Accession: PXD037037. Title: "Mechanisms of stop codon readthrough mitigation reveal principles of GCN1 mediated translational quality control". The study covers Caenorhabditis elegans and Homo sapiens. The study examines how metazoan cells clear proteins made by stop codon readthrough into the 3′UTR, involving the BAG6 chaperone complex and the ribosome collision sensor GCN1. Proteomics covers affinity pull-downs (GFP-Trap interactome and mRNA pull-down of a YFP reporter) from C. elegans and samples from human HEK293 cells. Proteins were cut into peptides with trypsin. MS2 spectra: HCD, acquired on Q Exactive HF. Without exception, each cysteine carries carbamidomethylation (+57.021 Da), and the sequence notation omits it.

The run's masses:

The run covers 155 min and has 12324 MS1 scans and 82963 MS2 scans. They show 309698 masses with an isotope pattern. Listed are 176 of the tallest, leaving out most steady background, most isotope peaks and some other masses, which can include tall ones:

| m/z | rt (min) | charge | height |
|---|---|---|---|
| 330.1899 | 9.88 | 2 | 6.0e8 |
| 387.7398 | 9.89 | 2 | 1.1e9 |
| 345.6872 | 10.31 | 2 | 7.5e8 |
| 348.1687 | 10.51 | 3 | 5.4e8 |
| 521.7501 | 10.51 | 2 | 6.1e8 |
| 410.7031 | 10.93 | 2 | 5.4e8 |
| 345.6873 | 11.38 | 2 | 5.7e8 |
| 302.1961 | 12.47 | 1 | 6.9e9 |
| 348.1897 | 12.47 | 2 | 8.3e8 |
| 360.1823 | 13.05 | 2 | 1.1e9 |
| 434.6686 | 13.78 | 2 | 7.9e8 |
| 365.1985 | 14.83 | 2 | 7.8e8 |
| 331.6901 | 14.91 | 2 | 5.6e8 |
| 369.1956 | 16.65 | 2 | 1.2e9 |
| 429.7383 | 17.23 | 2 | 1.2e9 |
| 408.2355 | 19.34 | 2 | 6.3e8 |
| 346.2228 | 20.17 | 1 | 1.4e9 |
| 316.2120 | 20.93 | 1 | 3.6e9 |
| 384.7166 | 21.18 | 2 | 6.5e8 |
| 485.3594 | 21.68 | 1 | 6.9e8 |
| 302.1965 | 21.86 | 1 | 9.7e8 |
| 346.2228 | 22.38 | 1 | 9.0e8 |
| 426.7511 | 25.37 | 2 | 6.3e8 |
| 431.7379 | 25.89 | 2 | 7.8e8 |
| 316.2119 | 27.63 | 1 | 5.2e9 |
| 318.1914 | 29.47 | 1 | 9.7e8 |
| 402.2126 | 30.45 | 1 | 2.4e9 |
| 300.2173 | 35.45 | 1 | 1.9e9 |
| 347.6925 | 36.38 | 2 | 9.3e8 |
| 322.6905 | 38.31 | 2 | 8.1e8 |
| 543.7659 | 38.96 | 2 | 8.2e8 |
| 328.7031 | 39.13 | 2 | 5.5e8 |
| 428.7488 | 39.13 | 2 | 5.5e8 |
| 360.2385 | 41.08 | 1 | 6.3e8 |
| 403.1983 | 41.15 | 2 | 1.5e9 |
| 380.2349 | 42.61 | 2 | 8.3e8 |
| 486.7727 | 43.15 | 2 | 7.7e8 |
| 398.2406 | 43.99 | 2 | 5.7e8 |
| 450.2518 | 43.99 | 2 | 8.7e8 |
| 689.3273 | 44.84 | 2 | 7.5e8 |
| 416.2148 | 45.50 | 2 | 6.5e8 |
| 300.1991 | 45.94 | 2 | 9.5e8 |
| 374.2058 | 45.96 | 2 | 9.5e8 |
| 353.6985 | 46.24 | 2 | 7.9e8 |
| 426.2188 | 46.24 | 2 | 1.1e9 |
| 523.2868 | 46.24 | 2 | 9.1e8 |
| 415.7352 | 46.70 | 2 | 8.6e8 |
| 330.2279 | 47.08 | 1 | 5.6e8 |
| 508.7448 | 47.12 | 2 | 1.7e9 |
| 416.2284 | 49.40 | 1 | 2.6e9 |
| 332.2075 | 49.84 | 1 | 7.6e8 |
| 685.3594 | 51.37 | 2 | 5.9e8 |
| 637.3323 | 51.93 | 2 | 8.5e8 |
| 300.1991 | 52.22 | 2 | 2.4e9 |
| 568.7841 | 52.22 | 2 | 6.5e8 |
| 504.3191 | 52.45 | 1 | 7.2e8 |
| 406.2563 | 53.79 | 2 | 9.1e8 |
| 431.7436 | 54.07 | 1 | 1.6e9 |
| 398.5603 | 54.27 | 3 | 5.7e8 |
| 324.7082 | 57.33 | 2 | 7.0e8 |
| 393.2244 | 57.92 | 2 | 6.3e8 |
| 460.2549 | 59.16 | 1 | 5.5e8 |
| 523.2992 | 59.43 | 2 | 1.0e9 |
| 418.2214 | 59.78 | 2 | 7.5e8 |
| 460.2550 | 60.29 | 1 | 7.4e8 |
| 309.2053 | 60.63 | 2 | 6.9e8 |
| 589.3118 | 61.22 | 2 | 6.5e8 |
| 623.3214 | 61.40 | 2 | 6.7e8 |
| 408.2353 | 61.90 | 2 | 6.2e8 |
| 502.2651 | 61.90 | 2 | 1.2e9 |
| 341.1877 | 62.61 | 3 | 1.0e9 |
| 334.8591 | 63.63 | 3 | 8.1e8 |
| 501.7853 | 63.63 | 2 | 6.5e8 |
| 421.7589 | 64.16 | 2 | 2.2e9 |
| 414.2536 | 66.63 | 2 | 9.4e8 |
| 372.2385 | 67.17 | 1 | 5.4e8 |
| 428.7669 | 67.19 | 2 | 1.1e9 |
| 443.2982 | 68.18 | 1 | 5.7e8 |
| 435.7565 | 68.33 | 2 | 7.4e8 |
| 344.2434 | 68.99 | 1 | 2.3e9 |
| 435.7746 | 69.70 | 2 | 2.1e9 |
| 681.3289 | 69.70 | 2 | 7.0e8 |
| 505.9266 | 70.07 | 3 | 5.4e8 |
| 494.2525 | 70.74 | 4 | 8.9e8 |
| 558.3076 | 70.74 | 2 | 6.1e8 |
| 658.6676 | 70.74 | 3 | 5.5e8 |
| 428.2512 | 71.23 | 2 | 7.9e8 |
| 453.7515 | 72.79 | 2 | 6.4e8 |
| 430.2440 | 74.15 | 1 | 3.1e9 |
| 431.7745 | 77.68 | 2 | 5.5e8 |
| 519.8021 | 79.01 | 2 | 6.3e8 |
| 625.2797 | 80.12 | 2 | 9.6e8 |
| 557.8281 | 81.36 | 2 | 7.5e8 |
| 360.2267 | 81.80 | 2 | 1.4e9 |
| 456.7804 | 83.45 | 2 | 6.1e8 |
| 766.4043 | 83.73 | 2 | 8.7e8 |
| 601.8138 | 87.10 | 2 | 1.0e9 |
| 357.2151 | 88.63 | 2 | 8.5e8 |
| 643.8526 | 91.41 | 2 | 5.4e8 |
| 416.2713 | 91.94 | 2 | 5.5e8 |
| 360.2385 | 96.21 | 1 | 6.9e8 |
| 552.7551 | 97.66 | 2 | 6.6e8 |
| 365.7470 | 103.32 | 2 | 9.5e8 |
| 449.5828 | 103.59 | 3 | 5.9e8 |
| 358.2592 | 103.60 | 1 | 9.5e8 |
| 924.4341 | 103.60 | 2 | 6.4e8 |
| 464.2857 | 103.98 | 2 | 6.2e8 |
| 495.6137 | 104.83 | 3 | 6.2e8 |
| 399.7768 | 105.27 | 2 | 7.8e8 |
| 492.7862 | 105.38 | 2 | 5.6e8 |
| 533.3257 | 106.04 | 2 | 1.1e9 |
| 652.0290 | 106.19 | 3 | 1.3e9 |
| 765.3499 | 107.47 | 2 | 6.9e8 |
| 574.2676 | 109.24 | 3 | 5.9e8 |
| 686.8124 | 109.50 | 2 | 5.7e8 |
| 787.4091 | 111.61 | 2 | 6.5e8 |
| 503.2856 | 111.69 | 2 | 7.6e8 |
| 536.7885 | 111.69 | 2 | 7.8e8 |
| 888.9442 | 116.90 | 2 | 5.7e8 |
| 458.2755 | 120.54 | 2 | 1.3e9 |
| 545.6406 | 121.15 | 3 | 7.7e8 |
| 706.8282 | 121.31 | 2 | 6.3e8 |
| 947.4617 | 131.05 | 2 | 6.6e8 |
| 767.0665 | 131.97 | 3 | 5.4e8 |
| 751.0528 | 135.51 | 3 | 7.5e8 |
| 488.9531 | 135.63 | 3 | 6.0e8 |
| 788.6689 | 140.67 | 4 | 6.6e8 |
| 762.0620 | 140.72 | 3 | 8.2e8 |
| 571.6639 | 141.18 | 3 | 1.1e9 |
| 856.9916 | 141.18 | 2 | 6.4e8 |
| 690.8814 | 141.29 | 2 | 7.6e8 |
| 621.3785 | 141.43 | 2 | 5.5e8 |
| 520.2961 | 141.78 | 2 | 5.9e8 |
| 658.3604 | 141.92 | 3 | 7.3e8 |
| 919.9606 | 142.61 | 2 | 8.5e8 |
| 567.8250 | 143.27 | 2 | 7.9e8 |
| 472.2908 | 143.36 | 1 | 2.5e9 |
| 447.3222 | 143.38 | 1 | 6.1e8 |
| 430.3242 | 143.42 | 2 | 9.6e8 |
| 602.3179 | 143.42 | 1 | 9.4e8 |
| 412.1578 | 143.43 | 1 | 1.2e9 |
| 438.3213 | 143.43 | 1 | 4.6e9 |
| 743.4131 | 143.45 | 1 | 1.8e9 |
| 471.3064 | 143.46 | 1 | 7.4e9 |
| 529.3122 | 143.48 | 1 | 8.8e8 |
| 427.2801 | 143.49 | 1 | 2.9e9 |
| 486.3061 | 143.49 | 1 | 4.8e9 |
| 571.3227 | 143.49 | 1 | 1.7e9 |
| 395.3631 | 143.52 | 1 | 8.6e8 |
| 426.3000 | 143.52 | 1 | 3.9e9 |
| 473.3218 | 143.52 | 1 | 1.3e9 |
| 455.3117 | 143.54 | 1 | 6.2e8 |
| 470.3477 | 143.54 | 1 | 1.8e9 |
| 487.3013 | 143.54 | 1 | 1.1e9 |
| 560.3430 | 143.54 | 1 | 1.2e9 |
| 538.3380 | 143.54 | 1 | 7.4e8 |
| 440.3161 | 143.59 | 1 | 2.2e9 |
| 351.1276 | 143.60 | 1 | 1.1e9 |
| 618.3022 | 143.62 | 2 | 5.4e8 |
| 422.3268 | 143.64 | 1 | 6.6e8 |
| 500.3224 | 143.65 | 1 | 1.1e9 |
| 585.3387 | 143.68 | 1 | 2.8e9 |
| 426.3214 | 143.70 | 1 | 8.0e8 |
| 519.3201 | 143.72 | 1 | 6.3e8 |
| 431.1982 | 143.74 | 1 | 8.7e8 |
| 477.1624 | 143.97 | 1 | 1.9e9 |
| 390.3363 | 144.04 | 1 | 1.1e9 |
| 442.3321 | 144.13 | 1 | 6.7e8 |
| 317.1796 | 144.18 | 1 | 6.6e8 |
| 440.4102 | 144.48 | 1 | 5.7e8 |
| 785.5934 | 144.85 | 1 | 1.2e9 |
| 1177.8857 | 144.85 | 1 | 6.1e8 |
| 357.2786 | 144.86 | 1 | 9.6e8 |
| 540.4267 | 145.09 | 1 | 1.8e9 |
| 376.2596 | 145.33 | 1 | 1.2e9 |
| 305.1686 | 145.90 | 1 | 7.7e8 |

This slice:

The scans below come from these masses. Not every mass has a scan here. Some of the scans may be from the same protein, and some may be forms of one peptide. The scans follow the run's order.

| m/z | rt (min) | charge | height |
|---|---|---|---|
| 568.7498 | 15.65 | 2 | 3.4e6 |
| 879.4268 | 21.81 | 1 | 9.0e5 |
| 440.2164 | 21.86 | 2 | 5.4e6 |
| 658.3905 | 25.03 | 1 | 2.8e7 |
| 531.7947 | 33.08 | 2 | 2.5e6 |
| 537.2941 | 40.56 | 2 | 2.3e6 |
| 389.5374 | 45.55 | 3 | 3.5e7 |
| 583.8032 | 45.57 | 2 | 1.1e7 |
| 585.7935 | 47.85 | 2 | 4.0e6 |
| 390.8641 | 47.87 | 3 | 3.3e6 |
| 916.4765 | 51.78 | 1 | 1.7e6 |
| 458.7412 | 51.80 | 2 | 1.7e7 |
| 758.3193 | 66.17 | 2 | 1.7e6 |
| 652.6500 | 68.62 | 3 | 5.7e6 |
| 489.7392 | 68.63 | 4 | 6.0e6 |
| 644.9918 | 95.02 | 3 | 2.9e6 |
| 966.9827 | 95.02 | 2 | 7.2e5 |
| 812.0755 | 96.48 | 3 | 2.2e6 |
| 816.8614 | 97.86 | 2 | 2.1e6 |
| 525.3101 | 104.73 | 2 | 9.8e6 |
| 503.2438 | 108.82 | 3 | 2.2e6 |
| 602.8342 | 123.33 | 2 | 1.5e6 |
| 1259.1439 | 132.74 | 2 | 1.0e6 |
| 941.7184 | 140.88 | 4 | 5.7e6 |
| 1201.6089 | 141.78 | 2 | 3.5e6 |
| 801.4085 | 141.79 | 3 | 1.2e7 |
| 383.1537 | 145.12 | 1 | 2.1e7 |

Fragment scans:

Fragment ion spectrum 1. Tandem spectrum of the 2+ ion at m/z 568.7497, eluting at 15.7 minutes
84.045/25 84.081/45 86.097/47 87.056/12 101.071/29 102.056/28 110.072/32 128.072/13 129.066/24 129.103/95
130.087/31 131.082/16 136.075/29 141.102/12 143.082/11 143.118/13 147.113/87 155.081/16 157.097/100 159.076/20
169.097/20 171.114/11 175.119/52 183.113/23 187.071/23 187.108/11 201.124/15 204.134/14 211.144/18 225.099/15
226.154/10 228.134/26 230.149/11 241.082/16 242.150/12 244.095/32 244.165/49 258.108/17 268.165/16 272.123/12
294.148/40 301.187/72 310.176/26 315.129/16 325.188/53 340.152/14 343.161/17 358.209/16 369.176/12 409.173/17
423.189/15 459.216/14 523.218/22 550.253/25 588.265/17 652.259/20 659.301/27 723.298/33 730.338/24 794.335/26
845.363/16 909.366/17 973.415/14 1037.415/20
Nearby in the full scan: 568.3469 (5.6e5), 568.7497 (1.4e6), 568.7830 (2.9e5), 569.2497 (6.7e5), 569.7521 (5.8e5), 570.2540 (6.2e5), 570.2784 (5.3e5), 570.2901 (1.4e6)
Candidate: VGADAAENDM[+15.9949]K, almost certain, 99%
Interpreted peaks:
157.097	b(2)
129.103	a(2)
147.113	y(1)
84.081	immonium K-NH3
294.148	y(2)
723.298	y(6)
244.095	GAD internal
130.087	y(1)-NH3
102.056	immonium E
659.301	y(6)-CH4SO
794.335	y(7)
228.134	b(3)
84.045	immonium E-H2O
730.338	y(7)-CH4SO
523.218	y(4)
652.259	y(5)
1037.415	y(10)
343.161	b(4)
909.366	y(8)
258.108	ADA internal
588.265	y(5)-CH4SO
409.173	y(3)
315.129	AEN internal
845.363	y(8)-CH4SO
973.415	y(10)-CH4SO
459.216	y(4)-CH4SO
272.123	AAE internal
87.056	immonium N
230.149	y(2)-CH4SO

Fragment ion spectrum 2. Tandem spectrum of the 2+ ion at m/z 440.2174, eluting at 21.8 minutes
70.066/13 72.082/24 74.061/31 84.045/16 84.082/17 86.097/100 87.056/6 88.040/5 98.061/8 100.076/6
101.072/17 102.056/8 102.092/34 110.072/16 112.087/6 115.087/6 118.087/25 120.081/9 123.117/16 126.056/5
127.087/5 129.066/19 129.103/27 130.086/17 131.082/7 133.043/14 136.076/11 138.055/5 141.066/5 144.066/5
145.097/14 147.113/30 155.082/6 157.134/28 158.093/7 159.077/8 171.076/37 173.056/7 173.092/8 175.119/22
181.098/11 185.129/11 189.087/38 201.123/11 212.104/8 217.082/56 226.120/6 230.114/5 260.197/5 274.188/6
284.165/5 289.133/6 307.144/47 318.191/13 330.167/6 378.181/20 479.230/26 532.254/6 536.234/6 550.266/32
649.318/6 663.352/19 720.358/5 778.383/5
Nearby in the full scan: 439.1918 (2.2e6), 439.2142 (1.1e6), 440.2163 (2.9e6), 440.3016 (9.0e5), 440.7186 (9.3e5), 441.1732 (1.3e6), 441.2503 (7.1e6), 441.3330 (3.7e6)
Candidate: TDLATACK, almost certain, 99%
Interpreted peaks:
86.097	immonium L/I
217.082	b(2)
307.144	y(2)
189.087	a(2)
550.266	y(5)
74.061	a(1)
147.113	y(1)
157.134	LA-CO internal
129.103	y(1)-H2O
479.230	y(4)
378.181	y(3)
663.352	y(6)
84.082	immonium K-NH3
130.086	y(1)-NH3
145.097	AT-CO internal
133.043	immonium C(cam)
185.129	LA internal
173.092	AT internal
289.133	y(2)-H2O
532.254	y(5)-H2O
155.082	AT-H2O internal
330.167	b(3)
778.383	y(7)
88.040	immonium D

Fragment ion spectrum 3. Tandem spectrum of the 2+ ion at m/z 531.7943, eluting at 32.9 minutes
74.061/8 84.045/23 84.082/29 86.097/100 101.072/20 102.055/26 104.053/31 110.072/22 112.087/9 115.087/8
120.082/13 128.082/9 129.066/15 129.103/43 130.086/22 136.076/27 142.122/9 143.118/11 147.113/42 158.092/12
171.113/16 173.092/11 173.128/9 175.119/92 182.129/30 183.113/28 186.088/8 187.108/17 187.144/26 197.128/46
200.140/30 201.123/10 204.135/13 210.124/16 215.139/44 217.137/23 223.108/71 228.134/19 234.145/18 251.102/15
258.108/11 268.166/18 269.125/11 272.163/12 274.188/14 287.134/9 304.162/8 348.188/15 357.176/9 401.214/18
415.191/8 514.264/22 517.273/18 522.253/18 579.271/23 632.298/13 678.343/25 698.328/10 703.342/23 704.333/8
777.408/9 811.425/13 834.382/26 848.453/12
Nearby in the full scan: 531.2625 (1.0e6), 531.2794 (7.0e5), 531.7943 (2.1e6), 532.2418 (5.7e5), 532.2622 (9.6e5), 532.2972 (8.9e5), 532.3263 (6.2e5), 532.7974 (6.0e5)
Candidate: ITAVVGSSGSGK, almost certain, 99%
Interpreted peaks:
86.097	immonium L/I
197.128	b(2)-H2O
215.139	b(2)
129.103	y(1)-H2O
147.113	y(1)
84.082	immonium K-NH3
187.144	a(2)
678.343	y(8)
579.271	y(7)
130.086	y(1)-NH3
522.253	y(6)
268.166	b(3)-H2O
187.108	y(2)-NH3
348.188	y(4)
204.135	y(2)
272.163	TAV internal
848.453	y(10)
777.408	y(9)
74.061	immonium T

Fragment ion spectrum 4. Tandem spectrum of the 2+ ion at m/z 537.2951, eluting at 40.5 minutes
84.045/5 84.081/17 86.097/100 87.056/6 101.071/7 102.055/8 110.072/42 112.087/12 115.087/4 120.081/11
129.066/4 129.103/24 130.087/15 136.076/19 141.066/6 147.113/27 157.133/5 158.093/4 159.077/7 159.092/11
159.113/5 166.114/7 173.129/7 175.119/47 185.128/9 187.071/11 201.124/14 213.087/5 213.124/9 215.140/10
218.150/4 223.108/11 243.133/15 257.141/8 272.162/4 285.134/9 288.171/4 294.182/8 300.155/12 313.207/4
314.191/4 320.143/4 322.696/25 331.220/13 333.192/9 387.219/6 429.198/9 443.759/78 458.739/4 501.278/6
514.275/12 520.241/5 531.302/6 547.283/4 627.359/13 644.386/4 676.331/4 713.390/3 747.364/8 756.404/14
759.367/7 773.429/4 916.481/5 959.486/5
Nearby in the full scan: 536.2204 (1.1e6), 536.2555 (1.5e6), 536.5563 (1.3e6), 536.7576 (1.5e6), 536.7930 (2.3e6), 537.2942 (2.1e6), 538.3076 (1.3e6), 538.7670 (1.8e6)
Candidate: ADIELAERR at M+1, almost certain, 99%
Interpreted peaks:
86.097	immonium L/I
443.759	y(7) 2+
175.119	y(1)
322.696	y(5) 2+
243.133	IE internal
756.404	y(6)-NH3
331.220	y(2)
627.359	y(5)-NH3
112.087	immonium R-NH3
514.275	y(4)-NH3
300.155	b(3)
187.071	b(2)
215.140	IE-CO internal
185.128	LA internal
429.198	b(4)
102.055	immonium E
159.077	a(2)
501.278	y(8) 2+
387.219	y(6) 2+
531.302	y(4)
84.045	immonium E-H2O
157.133	LA-CO internal
773.429	y(6)
644.386	y(5)
272.162	a(3)
314.191	y(2)-NH3
313.207	y(2)-H2O
158.093	y(1)-NH3

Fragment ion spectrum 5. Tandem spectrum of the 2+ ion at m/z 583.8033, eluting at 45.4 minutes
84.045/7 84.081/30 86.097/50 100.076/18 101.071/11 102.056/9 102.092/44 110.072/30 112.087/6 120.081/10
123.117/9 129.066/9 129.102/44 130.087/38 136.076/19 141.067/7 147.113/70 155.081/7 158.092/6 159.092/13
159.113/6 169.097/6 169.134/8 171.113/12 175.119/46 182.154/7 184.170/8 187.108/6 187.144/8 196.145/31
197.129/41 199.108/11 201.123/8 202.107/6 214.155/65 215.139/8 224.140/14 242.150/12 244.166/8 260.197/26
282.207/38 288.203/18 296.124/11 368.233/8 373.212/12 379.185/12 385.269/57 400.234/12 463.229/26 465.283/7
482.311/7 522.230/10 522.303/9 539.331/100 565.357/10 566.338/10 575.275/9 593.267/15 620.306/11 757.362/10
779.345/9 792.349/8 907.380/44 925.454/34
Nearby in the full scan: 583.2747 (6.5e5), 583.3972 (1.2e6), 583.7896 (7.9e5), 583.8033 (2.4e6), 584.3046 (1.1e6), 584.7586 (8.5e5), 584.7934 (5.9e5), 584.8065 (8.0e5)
Candidate: QLPAHTDAWK, highly likely, 90%
Interpreted peaks:
147.113	y(1)
214.155	a(2)
86.097	immonium L/I
129.102	y(1)-H2O
130.087	y(1)-NH3
925.454	y(8)
84.081	immonium K-NH3
110.072	immonium H
463.229	y(8) 2+
593.267	PAHTDA internal
224.140	b(2)-H2O
159.092	immonium W
379.185	y(6) 2+
242.150	b(2)
620.306	y(5)
101.071	a(1)
757.362	y(6)
522.230	PAHTD internal
84.045	immonium Q-NH3

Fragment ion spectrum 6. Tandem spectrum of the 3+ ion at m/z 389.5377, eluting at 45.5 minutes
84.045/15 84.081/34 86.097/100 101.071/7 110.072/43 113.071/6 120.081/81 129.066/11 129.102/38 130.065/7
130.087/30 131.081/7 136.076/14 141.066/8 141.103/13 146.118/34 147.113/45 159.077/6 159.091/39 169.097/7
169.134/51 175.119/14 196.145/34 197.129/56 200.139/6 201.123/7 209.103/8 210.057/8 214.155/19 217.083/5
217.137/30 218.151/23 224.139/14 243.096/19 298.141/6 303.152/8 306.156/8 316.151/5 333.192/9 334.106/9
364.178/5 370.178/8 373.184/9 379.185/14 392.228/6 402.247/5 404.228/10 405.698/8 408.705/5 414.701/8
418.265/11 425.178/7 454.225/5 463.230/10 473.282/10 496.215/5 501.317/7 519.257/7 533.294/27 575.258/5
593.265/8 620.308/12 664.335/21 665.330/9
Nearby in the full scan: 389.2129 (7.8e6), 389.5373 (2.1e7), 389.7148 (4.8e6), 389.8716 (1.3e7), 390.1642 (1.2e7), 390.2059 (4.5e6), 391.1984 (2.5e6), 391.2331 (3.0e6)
The same neutral mass as scan 5, in a different charge state and at about the same time. The peaks in common include that scan's y(1), y(5), y(6) 2+ and y(8) 2+.
Candidate: QLPAHTDAWK, almost certain, 99%
Interpreted peaks:
86.097	immonium L/I
147.113	y(1)
110.072	immonium H
159.091	immonium W
129.102	y(1)-H2O
84.081	immonium K-NH3
130.087	y(1)-NH3
214.155	a(2)
84.045	immonium Q-NH3
379.185	y(6) 2+
224.139	b(2)-H2O
620.308	y(5)
404.228	y(3)
463.230	y(8) 2+
373.184	b(7)-H2O 2+
333.192	y(2)
306.156	PAH internal
414.701	y(7) 2+
370.178	y(6)-H2O 2+
405.698	y(7)-H2O 2+
593.265	PAHTDA internal
101.071	a(1)
519.257	y(4)
425.178	AHTD internal
392.228	b(4)-H2O
408.705	b(8)-H2O 2+
454.225	y(8)-H2O 2+

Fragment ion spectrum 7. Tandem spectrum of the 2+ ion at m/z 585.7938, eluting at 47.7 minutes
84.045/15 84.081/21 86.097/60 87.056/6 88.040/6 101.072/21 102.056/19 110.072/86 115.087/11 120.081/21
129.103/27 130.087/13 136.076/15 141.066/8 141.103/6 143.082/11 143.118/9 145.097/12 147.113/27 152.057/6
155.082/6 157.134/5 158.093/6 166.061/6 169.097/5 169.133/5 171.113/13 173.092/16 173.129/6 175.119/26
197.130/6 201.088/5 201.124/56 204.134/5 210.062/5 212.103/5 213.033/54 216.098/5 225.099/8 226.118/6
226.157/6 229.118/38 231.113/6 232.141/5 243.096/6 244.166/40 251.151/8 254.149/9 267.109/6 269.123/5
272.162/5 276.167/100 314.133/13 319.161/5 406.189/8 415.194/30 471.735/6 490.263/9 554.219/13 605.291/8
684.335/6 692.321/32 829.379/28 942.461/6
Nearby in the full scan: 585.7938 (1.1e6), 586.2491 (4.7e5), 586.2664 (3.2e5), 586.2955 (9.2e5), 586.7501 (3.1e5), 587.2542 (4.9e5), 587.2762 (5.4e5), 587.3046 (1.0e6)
Candidate: DIIHSDVDTR, almost certain, 99%
Interpreted peaks:
276.167	y(2)
110.072	immonium H
86.097	immonium L/I
201.124	a(2)
229.118	b(2)
692.321	y(6)
415.194	y(7) 2+
829.379	y(7)
175.119	y(1)
490.263	y(4)
406.189	y(7)-H2O 2+
605.291	y(5)
251.151	IH internal
225.099	HS internal
158.093	y(1)-NH3
88.040	a(1)
942.461	y(8)
471.735	y(8) 2+

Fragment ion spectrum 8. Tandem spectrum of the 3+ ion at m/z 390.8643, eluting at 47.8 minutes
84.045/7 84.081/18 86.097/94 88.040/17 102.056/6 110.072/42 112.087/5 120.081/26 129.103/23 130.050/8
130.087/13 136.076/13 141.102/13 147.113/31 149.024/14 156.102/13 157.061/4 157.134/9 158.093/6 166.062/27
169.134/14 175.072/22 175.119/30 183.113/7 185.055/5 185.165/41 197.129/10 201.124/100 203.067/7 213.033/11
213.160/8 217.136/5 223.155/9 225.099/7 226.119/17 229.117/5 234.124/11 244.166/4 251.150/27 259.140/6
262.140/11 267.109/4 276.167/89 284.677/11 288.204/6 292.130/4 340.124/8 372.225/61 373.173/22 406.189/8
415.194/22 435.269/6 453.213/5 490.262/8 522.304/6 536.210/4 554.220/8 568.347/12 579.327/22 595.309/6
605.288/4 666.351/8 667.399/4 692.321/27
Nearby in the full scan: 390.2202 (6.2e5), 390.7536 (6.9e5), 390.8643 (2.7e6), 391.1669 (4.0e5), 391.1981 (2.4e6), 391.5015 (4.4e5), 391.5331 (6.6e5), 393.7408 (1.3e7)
Same neutral mass as scan 7, at another charge and at about the same time. The peaks in common include scan 7's b(2), y(1), y(2), y(4), y(5), y(6) and y(7) 2+.
Candidate: DIIHSDVDTR, almost certain, 99%
Interpreted peaks:
201.124	a(2)
86.097	immonium L/I
276.167	y(2)
110.072	immonium H
175.119	y(1)
251.150	IH internal
692.321	y(6)
175.072	SD-CO internal
415.194	y(7) 2+
88.040	a(1)
223.155	IH-CO internal
490.262	y(4)
406.189	y(7)-H2O 2+
340.124	HSD internal
203.067	SD internal
225.099	HS internal
259.140	y(2)-NH3
158.093	y(1)-NH3
229.117	b(2)
185.055	SD-H2O internal
453.213	IHSD internal
112.087	immonium R-NH3
605.288	y(5)

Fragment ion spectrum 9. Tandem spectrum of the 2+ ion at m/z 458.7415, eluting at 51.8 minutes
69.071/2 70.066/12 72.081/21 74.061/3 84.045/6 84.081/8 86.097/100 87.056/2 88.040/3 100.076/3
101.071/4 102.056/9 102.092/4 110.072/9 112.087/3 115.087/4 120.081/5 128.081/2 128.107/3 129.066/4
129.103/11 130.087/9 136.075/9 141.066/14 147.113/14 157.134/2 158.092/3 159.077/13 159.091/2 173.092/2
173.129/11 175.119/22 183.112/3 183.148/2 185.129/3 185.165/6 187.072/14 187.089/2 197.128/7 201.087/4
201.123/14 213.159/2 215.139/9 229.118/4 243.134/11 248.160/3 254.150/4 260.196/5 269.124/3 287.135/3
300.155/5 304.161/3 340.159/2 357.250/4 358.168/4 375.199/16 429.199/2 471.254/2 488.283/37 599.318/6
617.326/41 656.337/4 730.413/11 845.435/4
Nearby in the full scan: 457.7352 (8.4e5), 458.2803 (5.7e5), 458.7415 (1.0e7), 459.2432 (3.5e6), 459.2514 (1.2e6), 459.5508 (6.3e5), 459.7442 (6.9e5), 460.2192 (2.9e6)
Candidate: ADIELAER, almost certain, 99%
Interpreted peaks:
86.097	immonium L/I
617.326	y(5)
488.283	y(4)
175.119	y(1)
375.199	y(3)
187.072	b(2)
201.123	DI-CO internal
159.077	a(2)
243.134	IE internal
730.413	y(6)
215.139	IE-CO internal
102.056	immonium E
599.318	y(5)-H2O
84.045	immonium E-H2O
300.155	b(3)
845.435	y(7)
358.168	y(3)-NH3
229.118	DI internal
201.087	AE internal
158.092	y(1)-NH3
112.087	immonium R-NH3
287.135	y(2)-NH3
185.129	LA internal
304.161	y(2)
88.040	immonium D
173.092	AE-CO internal
429.199	b(4)
471.254	y(4)-NH3
157.134	LA-CO internal

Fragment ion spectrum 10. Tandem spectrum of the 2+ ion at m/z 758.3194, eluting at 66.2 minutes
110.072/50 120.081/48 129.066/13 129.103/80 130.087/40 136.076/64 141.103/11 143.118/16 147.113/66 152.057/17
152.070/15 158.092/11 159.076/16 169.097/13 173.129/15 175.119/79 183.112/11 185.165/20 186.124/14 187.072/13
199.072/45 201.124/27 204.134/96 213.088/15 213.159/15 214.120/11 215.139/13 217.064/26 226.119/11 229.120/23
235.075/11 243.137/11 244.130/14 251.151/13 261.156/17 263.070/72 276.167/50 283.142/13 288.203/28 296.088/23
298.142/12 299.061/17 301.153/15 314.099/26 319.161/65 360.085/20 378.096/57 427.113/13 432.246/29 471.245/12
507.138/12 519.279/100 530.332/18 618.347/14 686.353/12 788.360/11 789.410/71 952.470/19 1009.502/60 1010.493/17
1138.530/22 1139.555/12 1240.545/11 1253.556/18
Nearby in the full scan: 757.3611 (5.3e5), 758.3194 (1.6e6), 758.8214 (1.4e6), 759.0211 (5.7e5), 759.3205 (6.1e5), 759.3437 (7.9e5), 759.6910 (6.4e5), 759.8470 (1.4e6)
Candidate: M[+15.9949]DDEGYGNVSLDGK, almost certain, 99%
Interpreted peaks:
519.279	y(5)
204.134	y(2)
129.103	y(1)-H2O
263.070	b(2)
789.410	y(8)
147.113	y(1)
319.161	y(3)
136.076	immonium Y
1009.502	y(10)
378.096	b(3)
199.072	b(2)-CH4SO
130.087	y(1)-NH3
432.246	y(4)
201.124	SL internal
314.099	b(3)-CH4SO
229.120	LD internal
1138.530	y(11)
360.085	b(3)-H2O
952.470	y(9)
1253.556	y(12)
159.076	EG-CO internal
301.153	y(3)-H2O
173.129	SL-CO internal
618.347	y(6)
186.124	y(2)-H2O
187.072	EG internal
507.138	b(4)
235.075	a(2)
214.120	NV internal
183.112	SL-H2O internal

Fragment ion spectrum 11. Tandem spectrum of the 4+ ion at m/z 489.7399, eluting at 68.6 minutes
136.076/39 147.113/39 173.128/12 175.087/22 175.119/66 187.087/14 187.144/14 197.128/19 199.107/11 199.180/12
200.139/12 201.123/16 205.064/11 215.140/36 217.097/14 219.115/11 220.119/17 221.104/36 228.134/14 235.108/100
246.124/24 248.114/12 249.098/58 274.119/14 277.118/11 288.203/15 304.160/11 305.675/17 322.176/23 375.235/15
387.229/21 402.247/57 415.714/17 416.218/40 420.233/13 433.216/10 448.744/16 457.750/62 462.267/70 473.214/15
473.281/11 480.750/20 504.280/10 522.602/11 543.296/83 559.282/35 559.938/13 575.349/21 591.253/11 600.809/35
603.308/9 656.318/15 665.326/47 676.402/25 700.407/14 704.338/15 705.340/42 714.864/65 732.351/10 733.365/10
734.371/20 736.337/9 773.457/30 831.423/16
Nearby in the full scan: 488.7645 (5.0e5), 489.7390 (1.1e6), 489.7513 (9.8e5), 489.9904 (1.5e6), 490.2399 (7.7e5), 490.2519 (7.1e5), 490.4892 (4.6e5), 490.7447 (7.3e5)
Candidate: DFQHVEDNRDQGLNIR, almost certain, 99%
Interpreted peaks:
235.108	a(2)
543.296	y(9) 2+
175.119	y(1)
714.864	y(12) 2+
402.247	y(3)
665.326	y(11) 2+
600.809	y(10) 2+
288.203	y(2)
656.318	y(11)-H2O 2+
700.407	y(6)
522.602	y(13) 3+

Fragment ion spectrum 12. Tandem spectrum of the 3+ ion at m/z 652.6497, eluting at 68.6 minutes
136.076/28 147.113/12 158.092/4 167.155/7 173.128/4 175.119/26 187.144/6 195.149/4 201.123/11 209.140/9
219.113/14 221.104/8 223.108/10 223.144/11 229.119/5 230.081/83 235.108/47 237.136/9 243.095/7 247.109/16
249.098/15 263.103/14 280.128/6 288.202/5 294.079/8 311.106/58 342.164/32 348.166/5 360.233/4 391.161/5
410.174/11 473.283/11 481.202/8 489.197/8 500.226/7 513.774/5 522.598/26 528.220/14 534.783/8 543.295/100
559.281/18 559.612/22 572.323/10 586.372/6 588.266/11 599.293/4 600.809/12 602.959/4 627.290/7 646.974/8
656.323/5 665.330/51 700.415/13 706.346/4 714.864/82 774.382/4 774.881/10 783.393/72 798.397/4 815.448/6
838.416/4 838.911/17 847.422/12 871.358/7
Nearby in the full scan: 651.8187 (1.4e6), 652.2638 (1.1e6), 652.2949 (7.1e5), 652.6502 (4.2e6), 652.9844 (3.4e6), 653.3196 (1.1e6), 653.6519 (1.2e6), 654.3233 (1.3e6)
The same neutral mass as scan 11, at another charge and at about the same time. Shared peaks include scan 11's y(1), y(2), y(6), y(9) 2+, y(10) 2+, y(11) 2+, y(12) 2+ and y(13) 3+.
Candidate: DFQHVEDNRDQGLNIR, almost certain, 99%
Interpreted peaks:
543.295	y(9) 2+
714.864	y(12) 2+
783.393	y(13) 2+
665.330	y(11) 2+
235.108	a(2)
522.598	y(13) 3+
175.119	y(1)
838.911	y(14)-NH3 2+
263.103	b(2)
528.220	b(4)
700.415	y(6)
600.809	y(10) 2+
847.422	y(14) 2+
201.123	VE-CO internal
774.881	y(13)-NH3 2+
209.140	HV-CO internal
237.136	HV internal
646.974	parent-NH3 3+
534.783	y(9)-NH3 2+
481.202	HVED internal
871.358	b(7)
627.290	b(5)
500.226	a(4)
656.323	y(11)-H2O 2+
288.202	y(2)
391.161	b(3)
229.119	VE internal
706.346	y(12)-NH3 2+
774.382	y(13)-H2O 2+
838.416	y(14)-H2O 2+
599.293	a(5)
158.092	y(1)-NH3

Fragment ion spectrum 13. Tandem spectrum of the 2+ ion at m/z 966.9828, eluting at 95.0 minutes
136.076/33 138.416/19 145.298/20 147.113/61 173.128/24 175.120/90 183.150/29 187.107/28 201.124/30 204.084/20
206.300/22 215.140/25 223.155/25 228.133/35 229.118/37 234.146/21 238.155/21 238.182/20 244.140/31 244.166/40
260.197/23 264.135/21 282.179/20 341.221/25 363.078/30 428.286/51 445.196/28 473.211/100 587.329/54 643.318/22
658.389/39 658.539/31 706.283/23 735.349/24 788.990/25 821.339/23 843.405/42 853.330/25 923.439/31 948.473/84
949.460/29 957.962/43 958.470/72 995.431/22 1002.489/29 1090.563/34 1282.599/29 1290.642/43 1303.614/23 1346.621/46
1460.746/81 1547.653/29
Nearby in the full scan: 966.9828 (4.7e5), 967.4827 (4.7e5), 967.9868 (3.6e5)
Candidate: SRNDAVAEFAGVEGINQR, highly likely, 90%
Interpreted peaks:
473.211	b(4)
175.120	y(1)
1460.746	y(14)
958.470	parent-NH3 2+
587.329	y(5)
1346.621	b(13)
957.962	parent-H2O 2+
1290.642	y(12)
843.405	b(8)
228.133	AGV internal
1090.563	y(10)
244.140	b(2)
643.318	b(6)

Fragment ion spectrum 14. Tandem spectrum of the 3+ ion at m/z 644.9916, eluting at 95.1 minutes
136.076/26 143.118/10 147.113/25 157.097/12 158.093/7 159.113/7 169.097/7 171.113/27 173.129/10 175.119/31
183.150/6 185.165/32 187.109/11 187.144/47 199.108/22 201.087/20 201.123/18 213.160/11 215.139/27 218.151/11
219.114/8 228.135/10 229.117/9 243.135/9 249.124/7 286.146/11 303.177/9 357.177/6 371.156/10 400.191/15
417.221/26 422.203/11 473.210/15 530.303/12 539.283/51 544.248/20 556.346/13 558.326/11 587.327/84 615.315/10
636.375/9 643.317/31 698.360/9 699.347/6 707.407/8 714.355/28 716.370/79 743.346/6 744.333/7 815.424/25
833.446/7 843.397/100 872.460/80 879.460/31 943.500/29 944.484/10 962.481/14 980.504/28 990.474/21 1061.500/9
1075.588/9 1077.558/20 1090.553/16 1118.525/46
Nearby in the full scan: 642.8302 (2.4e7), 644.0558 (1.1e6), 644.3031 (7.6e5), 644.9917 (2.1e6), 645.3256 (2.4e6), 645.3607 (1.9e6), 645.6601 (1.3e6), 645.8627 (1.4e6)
Same neutral mass as scan 13, in a different charge state and at about the same time. Shared peaks include scan 13's b(4), b(6), b(8), y(1) and y(5).
Candidate: SRNDAVAEFAGVEGINQR, almost certain, 99%
Interpreted peaks:
843.397	b(8)
587.327	y(5)
872.460	y(8)
716.370	y(6)
1118.525	b(11)
175.119	y(1)
643.317	b(6)
943.500	y(9)
714.355	b(7)
171.113	AV internal
417.221	y(3)
990.474	b(9)
544.248	b(5)
201.087	AE internal
201.123	VE-CO internal
400.191	y(3)-NH3
473.210	b(4)
530.303	y(4)
157.097	GV internal
422.203	b(8) 2+
143.118	AV-CO internal
228.135	IN internal
1061.500	b(10)
698.360	y(6)-H2O
303.177	y(2)
229.117	VE internal
219.114	FA internal
158.093	y(1)-NH3
357.177	DAVA internal
699.347	y(6)-NH3

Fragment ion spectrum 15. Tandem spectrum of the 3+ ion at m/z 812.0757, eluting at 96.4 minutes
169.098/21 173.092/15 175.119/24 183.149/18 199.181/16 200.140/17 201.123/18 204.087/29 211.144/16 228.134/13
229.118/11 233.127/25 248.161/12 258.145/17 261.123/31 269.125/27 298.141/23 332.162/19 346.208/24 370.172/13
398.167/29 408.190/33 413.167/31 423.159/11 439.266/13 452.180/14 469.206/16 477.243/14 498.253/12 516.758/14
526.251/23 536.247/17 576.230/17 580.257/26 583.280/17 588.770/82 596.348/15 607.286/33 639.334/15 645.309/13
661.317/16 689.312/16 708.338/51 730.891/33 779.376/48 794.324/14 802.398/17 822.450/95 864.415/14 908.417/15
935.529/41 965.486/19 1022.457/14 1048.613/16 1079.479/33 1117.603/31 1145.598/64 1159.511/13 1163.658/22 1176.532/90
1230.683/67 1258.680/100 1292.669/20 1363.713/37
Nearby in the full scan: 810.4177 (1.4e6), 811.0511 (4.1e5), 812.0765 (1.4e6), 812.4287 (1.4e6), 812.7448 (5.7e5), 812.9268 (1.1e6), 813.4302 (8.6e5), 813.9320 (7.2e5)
Candidate: ATYGLSDRAPILPGNEATAQCTK, almost certain, 99%
Interpreted peaks:
1258.680	b(12)
1176.532	y(11)
588.770	y(11) 2+
1230.683	a(12)
1145.598	b(11)
708.338	y(6)
779.376	y(7)
1079.479	y(10)
408.190	y(3)
607.286	y(5)
1117.603	a(11)
398.167	PGNE internal
269.125	PGN internal
580.257	y(11)-NH3 2+
169.098	AP internal
201.123	LS internal
183.149	PI-CO internal
536.247	y(4)
258.145	GLS internal
211.144	PI internal
469.206	PGNEA internal
908.417	y(8)
173.092	b(2)
516.758	b(10) 2+
1022.457	y(9)
864.415	b(8)
1159.511	y(11)-NH3
645.309	y(12) 2+
248.161	y(2)
Likely interfering peptide: YPAEDILPEHIAQK (2+), giving b(2) 261.123, b(3) 332.162, y(3) 346.208, b(5) 576.230, y(5) 596.348, b(6) 689.312, b(7) 802.398, y(7) 822.450, y(8) 935.529, y(9) 1048.613

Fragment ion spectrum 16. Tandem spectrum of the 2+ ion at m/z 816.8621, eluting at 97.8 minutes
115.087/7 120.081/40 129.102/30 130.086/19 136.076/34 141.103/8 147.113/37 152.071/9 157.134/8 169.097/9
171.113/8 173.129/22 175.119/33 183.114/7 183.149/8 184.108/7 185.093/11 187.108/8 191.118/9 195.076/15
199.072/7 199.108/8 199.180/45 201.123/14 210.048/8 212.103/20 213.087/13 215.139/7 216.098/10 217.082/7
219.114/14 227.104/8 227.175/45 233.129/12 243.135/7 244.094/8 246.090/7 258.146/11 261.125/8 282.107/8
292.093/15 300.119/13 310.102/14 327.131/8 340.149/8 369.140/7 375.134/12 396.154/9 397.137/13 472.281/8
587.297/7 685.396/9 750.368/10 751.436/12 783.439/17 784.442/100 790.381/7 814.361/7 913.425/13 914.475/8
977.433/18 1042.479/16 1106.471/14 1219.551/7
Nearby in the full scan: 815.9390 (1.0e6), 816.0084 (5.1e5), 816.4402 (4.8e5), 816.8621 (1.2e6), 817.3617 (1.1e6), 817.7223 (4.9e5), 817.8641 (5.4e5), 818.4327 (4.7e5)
Candidate: NPDSLEYYDM[+15.9949]LEK, almost certain, 99%
Interpreted peaks:
147.113	y(1)
136.076	immonium Y
129.102	y(1)-H2O
212.103	b(2)
130.086	y(1)-NH3
977.433	y(7)
1042.479	y(8)-CH4SO
195.076	b(2)-NH3
1106.471	y(8)
310.102	b(3)-NH3
913.425	y(7)-CH4SO
397.137	b(4)-NH3
300.119	PDS internal
258.146	y(2)-H2O
750.368	y(6)-CH4SO
396.154	b(4)-H2O
327.131	b(3)
282.107	PDS-H2O internal
184.108	a(2)
1219.551	y(9)
814.361	y(6)

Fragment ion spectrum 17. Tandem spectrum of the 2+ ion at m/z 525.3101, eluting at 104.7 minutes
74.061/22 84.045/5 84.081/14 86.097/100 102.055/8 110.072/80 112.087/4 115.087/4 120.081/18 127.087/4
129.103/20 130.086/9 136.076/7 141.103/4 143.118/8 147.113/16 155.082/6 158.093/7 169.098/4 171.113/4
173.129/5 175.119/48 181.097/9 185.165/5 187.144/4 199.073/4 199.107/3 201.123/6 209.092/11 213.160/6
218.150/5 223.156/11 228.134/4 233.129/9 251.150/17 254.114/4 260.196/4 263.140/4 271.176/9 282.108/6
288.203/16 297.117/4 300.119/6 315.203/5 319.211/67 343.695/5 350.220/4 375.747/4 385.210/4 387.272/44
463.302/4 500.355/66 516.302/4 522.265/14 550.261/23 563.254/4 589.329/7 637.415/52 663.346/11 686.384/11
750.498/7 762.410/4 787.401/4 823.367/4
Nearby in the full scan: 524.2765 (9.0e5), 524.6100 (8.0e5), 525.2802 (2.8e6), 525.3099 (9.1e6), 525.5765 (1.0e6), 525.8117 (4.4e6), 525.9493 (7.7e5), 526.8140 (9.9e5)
Candidate: KSVFNSVLR, less likely, 30% or none of these, more likely than not, 70%
Interpreted peaks:
86.097	immonium L/I
175.119	y(1)
387.272	y(3)
120.081	immonium F
288.203	y(2)
84.081	immonium K-NH3
663.346	b(6)
271.176	y(2)-NH3
158.093	y(1)-NH3
315.203	b(3)
112.087	immonium R-NH3
762.410	b(7)
516.302	parent-H2O 2+
199.107	b(2)-NH3

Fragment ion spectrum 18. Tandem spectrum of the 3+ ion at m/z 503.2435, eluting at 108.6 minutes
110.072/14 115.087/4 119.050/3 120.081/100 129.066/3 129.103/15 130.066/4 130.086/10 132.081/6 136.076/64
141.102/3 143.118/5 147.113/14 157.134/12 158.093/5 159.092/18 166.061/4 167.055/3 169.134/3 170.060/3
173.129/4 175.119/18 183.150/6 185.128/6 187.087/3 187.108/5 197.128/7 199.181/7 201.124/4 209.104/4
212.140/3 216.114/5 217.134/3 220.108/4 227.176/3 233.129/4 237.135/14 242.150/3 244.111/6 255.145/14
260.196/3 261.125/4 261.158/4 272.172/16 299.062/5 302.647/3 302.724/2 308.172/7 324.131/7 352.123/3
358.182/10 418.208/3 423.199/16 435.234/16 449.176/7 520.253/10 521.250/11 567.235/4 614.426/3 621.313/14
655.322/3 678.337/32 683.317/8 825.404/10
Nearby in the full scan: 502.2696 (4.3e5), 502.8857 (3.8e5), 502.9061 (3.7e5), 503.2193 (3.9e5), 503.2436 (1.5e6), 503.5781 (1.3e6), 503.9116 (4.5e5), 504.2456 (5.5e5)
Candidate: VHADPYFGWYPR, almost certain, 99%
Interpreted peaks:
120.081	immonium F
136.076	immonium Y
678.337	y(5)
159.092	immonium W
175.119	y(1)
423.199	b(4)
435.234	y(3)
272.172	y(2)
255.145	y(2)-NH3
237.135	b(2)
621.313	y(4)
110.072	immonium H
520.253	b(5)
825.404	y(6)
683.317	b(6)
324.131	HAD internal
308.172	b(3)
158.093	y(1)-NH3
261.125	PY internal
233.129	PY-CO internal
209.104	HA internal
655.322	a(6)
302.647	y(4)-NH3 2+
418.208	y(3)-NH3

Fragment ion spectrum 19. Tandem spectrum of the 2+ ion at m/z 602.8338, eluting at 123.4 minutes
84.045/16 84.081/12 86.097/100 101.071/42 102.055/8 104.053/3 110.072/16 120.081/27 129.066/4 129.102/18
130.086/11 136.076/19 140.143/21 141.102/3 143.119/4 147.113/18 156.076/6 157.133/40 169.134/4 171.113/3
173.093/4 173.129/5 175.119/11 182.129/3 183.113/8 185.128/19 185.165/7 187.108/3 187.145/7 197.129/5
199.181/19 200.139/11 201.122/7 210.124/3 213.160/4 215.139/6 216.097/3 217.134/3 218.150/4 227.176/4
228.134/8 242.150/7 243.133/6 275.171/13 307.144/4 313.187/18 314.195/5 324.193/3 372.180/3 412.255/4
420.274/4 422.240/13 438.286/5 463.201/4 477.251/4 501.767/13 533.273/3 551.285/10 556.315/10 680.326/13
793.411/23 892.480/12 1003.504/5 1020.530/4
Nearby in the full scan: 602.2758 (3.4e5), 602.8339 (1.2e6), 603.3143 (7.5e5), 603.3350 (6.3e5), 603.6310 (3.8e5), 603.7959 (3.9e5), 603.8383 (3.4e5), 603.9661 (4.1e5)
Candidate: ALQVLEEFGAK, almost certain, 99%
Interpreted peaks:
86.097	immonium L/I
101.071	immonium Q
157.133	a(2)
120.081	immonium F
793.411	y(7)
185.128	b(2)
147.113	y(1)
129.102	y(1)-H2O
313.187	b(3)
84.045	immonium E-H2O
422.240	y(4)
501.767	y(9)-H2O 2+
680.326	y(6)
275.171	y(3)
892.480	y(8)
84.081	immonium K-NH3
130.086	y(1)-NH3
200.139	y(2)-H2O
551.285	y(5)
102.055	immonium E
228.134	QV internal
242.150	LQ internal
201.122	y(2)-NH3
185.165	VL-CO internal
215.139	LE-CO internal
243.133	LE internal
1003.504	y(9)-NH3
1020.530	y(9)
213.160	VL internal
218.150	y(2)
129.066	GA internal
412.255	b(4)
533.273	y(5)-H2O

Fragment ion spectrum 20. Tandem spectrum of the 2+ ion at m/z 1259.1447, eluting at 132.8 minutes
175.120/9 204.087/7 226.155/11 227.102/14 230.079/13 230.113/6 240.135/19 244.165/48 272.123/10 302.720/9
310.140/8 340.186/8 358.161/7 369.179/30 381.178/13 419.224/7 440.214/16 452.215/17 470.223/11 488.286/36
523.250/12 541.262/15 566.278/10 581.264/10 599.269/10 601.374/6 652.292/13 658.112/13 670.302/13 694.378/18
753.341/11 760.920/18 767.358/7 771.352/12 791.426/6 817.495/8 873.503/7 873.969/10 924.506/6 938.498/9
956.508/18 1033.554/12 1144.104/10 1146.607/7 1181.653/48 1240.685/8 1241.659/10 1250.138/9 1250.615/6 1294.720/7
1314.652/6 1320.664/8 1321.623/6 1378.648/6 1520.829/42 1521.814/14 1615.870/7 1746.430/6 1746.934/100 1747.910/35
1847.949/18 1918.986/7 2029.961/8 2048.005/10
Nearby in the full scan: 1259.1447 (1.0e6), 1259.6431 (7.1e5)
Candidate: ETPAAEATPEPEIPKPEEIPFPK, almost certain, 99%
Interpreted peaks:
1746.934	y(15)
1181.653	y(10)
244.165	y(2)
1520.829	y(13)
488.286	y(4)
369.179	PAAE internal
240.135	PAA internal
760.920	y(13) 2+
694.378	PKPEEI internal
956.508	y(8)
1847.949	y(16)
452.215	b(5)-H2O
440.214	PAAEA internal
541.262	PAAEAT internal
227.102	PE internal
652.292	b(7)-H2O
670.302	b(7)
381.178	b(4)-H2O
771.352	b(8)
753.341	b(8)-H2O
470.223	b(5)
226.155	y(2)-H2O
581.264	b(6)-H2O
599.269	b(6)
272.123	AAE internal
1144.104	y(21) 2+
566.278	PEPEI internal
873.969	y(15) 2+
938.498	y(8)-H2O
1250.138	parent-H2O 2+
2029.961	b(19)
340.186	PEI internal
310.140	b(3)-H2O
1918.986	y(17)
1294.720	y(11)
924.506	y(16) 2+
601.374	y(5)
1250.615	parent-NH3 2+

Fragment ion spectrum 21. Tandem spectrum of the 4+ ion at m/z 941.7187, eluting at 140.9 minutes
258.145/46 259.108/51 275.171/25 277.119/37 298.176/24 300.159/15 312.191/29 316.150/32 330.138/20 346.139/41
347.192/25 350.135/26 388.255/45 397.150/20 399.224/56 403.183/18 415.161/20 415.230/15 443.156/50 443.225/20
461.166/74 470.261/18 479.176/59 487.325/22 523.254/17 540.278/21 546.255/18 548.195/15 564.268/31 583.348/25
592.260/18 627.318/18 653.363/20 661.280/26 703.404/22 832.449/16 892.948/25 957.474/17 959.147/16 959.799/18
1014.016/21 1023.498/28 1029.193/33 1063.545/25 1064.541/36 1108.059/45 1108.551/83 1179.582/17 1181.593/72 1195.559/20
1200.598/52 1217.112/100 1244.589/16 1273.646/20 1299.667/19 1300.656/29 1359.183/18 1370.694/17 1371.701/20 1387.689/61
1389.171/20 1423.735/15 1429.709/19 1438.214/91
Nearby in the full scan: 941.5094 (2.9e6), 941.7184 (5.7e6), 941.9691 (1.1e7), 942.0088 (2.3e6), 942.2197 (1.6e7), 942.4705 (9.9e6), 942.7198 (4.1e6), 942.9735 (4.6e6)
Candidate: EFSDISPITGGNIAFSTLEGRPSAHAFEESEVLQK, almost certain, 99%
Interpreted peaks:
1217.112	y(22) 2+
1438.214	y(27) 2+
1108.551	y(9)
461.166	b(4)-H2O
1181.593	y(21) 2+
1387.689	y(12)
479.176	b(4)
399.224	SPIT internal
259.108	b(2)-H2O
258.145	y(2)-NH3
1108.059	y(20) 2+
388.255	y(3)
346.139	b(3)-H2O
277.119	b(2)
1064.541	y(19) 2+
1029.193	y(29) 3+
316.150	SDI internal
564.268	a(5)
312.191	PIT internal
350.135	FSD internal
661.280	b(6)-H2O
275.171	y(2)
892.948	y(16) 2+
298.176	ISP internal
487.325	y(4)
703.404	y(6)
540.278	PITGGN internal
1014.016	y(18) 2+
1273.646	y(23) 2+
1429.709	y(27)-NH3 2+
592.260	b(5)
403.183	SDIS internal
470.261	EVLQ internal
1359.183	y(25) 2+
1179.582	y(10)
957.474	y(17) 2+
832.449	y(7)
959.147	y(27) 3+

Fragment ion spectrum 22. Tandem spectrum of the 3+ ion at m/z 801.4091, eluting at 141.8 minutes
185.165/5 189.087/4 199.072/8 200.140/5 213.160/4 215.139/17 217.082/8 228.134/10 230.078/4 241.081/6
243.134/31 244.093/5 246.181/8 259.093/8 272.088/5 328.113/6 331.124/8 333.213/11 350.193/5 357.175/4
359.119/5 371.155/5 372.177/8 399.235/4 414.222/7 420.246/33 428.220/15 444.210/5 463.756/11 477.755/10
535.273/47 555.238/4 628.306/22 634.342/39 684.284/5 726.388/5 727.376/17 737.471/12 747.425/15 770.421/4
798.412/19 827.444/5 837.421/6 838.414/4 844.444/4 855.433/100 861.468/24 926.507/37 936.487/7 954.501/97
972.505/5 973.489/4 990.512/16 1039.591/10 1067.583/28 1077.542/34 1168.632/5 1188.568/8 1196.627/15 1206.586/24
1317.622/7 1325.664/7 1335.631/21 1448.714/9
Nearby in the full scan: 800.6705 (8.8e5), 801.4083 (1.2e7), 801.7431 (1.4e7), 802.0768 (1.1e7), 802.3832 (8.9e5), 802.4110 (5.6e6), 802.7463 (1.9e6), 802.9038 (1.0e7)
Candidate: ELRNDVAGVLEESENLVDSSVK, almost certain, 99%
Interpreted peaks:
855.433	b(8)
954.501	b(9)
535.273	y(5)
634.342	y(6)
926.507	a(9)
1077.542	y(10)
420.246	y(4)
243.134	b(2)
1067.583	b(10)
861.468	y(8)
1206.586	y(11)
628.306	b(5)
1335.631	y(12)
798.412	b(7)
727.376	b(6)
215.139	a(2)
990.512	y(9)
747.425	y(7)
428.220	b(8) 2+
1196.627	b(11)
333.213	y(3)
228.134	NL internal
1039.591	a(10)
477.755	b(9) 2+
1448.714	y(13)
259.093	EE internal
199.072	ES-H2O internal
1188.568	y(11)-H2O
331.124	SEN internal
217.082	ES internal
246.181	y(2)
372.177	LEE internal
1317.622	y(12)-H2O
936.487	b(9)-H2O
1325.664	b(12)
241.081	EE-H2O internal
837.421	b(8)-H2O
200.140	NL-CO internal
185.165	VL-CO internal
244.093	EN internal
972.505	y(9)-H2O
1168.632	a(11)
444.210	SENL internal
399.235	b(3)
230.078	ND internal
213.160	VL internal
973.489	y(9)-NH3
844.444	y(8)-NH3
357.175	ENL internal
770.421	a(7)
189.087	ES-CO internal

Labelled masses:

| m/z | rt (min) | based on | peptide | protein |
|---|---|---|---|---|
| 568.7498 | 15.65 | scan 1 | VGADAAENDM[+15.9949]K | lam-2 |
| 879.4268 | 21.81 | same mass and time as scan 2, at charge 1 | TDLATACK | hip-1 |
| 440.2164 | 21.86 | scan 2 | TDLATACK | hip-1 |
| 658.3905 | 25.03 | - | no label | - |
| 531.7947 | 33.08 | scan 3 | ITAVVGSSGSGK | haf-3 |
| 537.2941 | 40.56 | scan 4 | ADIELAERR at M+1 | hip-1 |
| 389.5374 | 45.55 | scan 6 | QLPAHTDAWK | Complex I-B12 (Q9NAI7) |
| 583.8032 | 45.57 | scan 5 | QLPAHTDAWK | Complex I-B12 (Q9NAI7) |
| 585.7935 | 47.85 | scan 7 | DIIHSDVDTR | lam-2 |
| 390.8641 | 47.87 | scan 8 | DIIHSDVDTR | lam-2 |
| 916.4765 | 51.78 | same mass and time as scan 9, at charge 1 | ADIELAER | hip-1 |
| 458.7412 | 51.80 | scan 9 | ADIELAER | hip-1 |
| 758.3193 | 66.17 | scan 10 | M[+15.9949]DDEGYGNVSLDGK | hpo-29 |
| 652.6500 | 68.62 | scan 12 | DFQHVEDNRDQGLNIR | epn-1 |
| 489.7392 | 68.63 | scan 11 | DFQHVEDNRDQGLNIR | epn-1 |
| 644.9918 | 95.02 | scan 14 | SRNDAVAEFAGVEGINQR | lam-2 |
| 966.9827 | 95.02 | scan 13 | SRNDAVAEFAGVEGINQR | lam-2 |
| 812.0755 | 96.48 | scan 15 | ATYGLSDRAPILPGNEATAQCTK | lam-2 |
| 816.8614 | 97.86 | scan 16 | NPDSLEYYDM[+15.9949]LEK | hpo-29 |
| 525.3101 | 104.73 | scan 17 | KSVFNSVLR (only a guess) | haf-3, if the peptide is right |
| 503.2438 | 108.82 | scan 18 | VHADPYFGWYPR | lam-2 |
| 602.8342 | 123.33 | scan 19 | ALQVLEEFGAK | lam-2 |
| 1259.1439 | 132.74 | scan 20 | ETPAAEATPEPEIPKPEEIPFPK | hip-1 |
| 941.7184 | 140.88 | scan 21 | EFSDISPITGGNIAFSTLEGRPSAHAFEESEVLQK | lam-2 |
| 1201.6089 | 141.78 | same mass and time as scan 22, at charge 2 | ELRNDVAGVLEESENLVDSSVK | lam-2 |
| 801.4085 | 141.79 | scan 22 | ELRNDVAGVLEESENLVDSSVK | lam-2 |
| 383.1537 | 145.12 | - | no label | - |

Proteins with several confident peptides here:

- Scans 1, 7, 8, 13, 14, 15, 18, 19, 21 and 22: 8 peptides of Laminin-like protein lam-2 (lam-2, Q18823). These scans cover residues 186-243, 635-646, 1140-1150, 1302-1323, 1387-1397, 1401-1418 and 1463-1472 of its 1633 residues.
- Scans 2, 4, 9 and 20: 4 peptides of STI1 domain-containing protein (hip-1, G5EE04). These scans cover residues 61-83, 204-211 and 244-252 of its 422 residues.
- Scans 10 and 16: 2 peptides of N-alpha-acetyltransferase 16, NatA auxiliary subunit (hpo-29, Q8WTL6). These scans cover residues 259-271 and 359-372 of its 852 residues.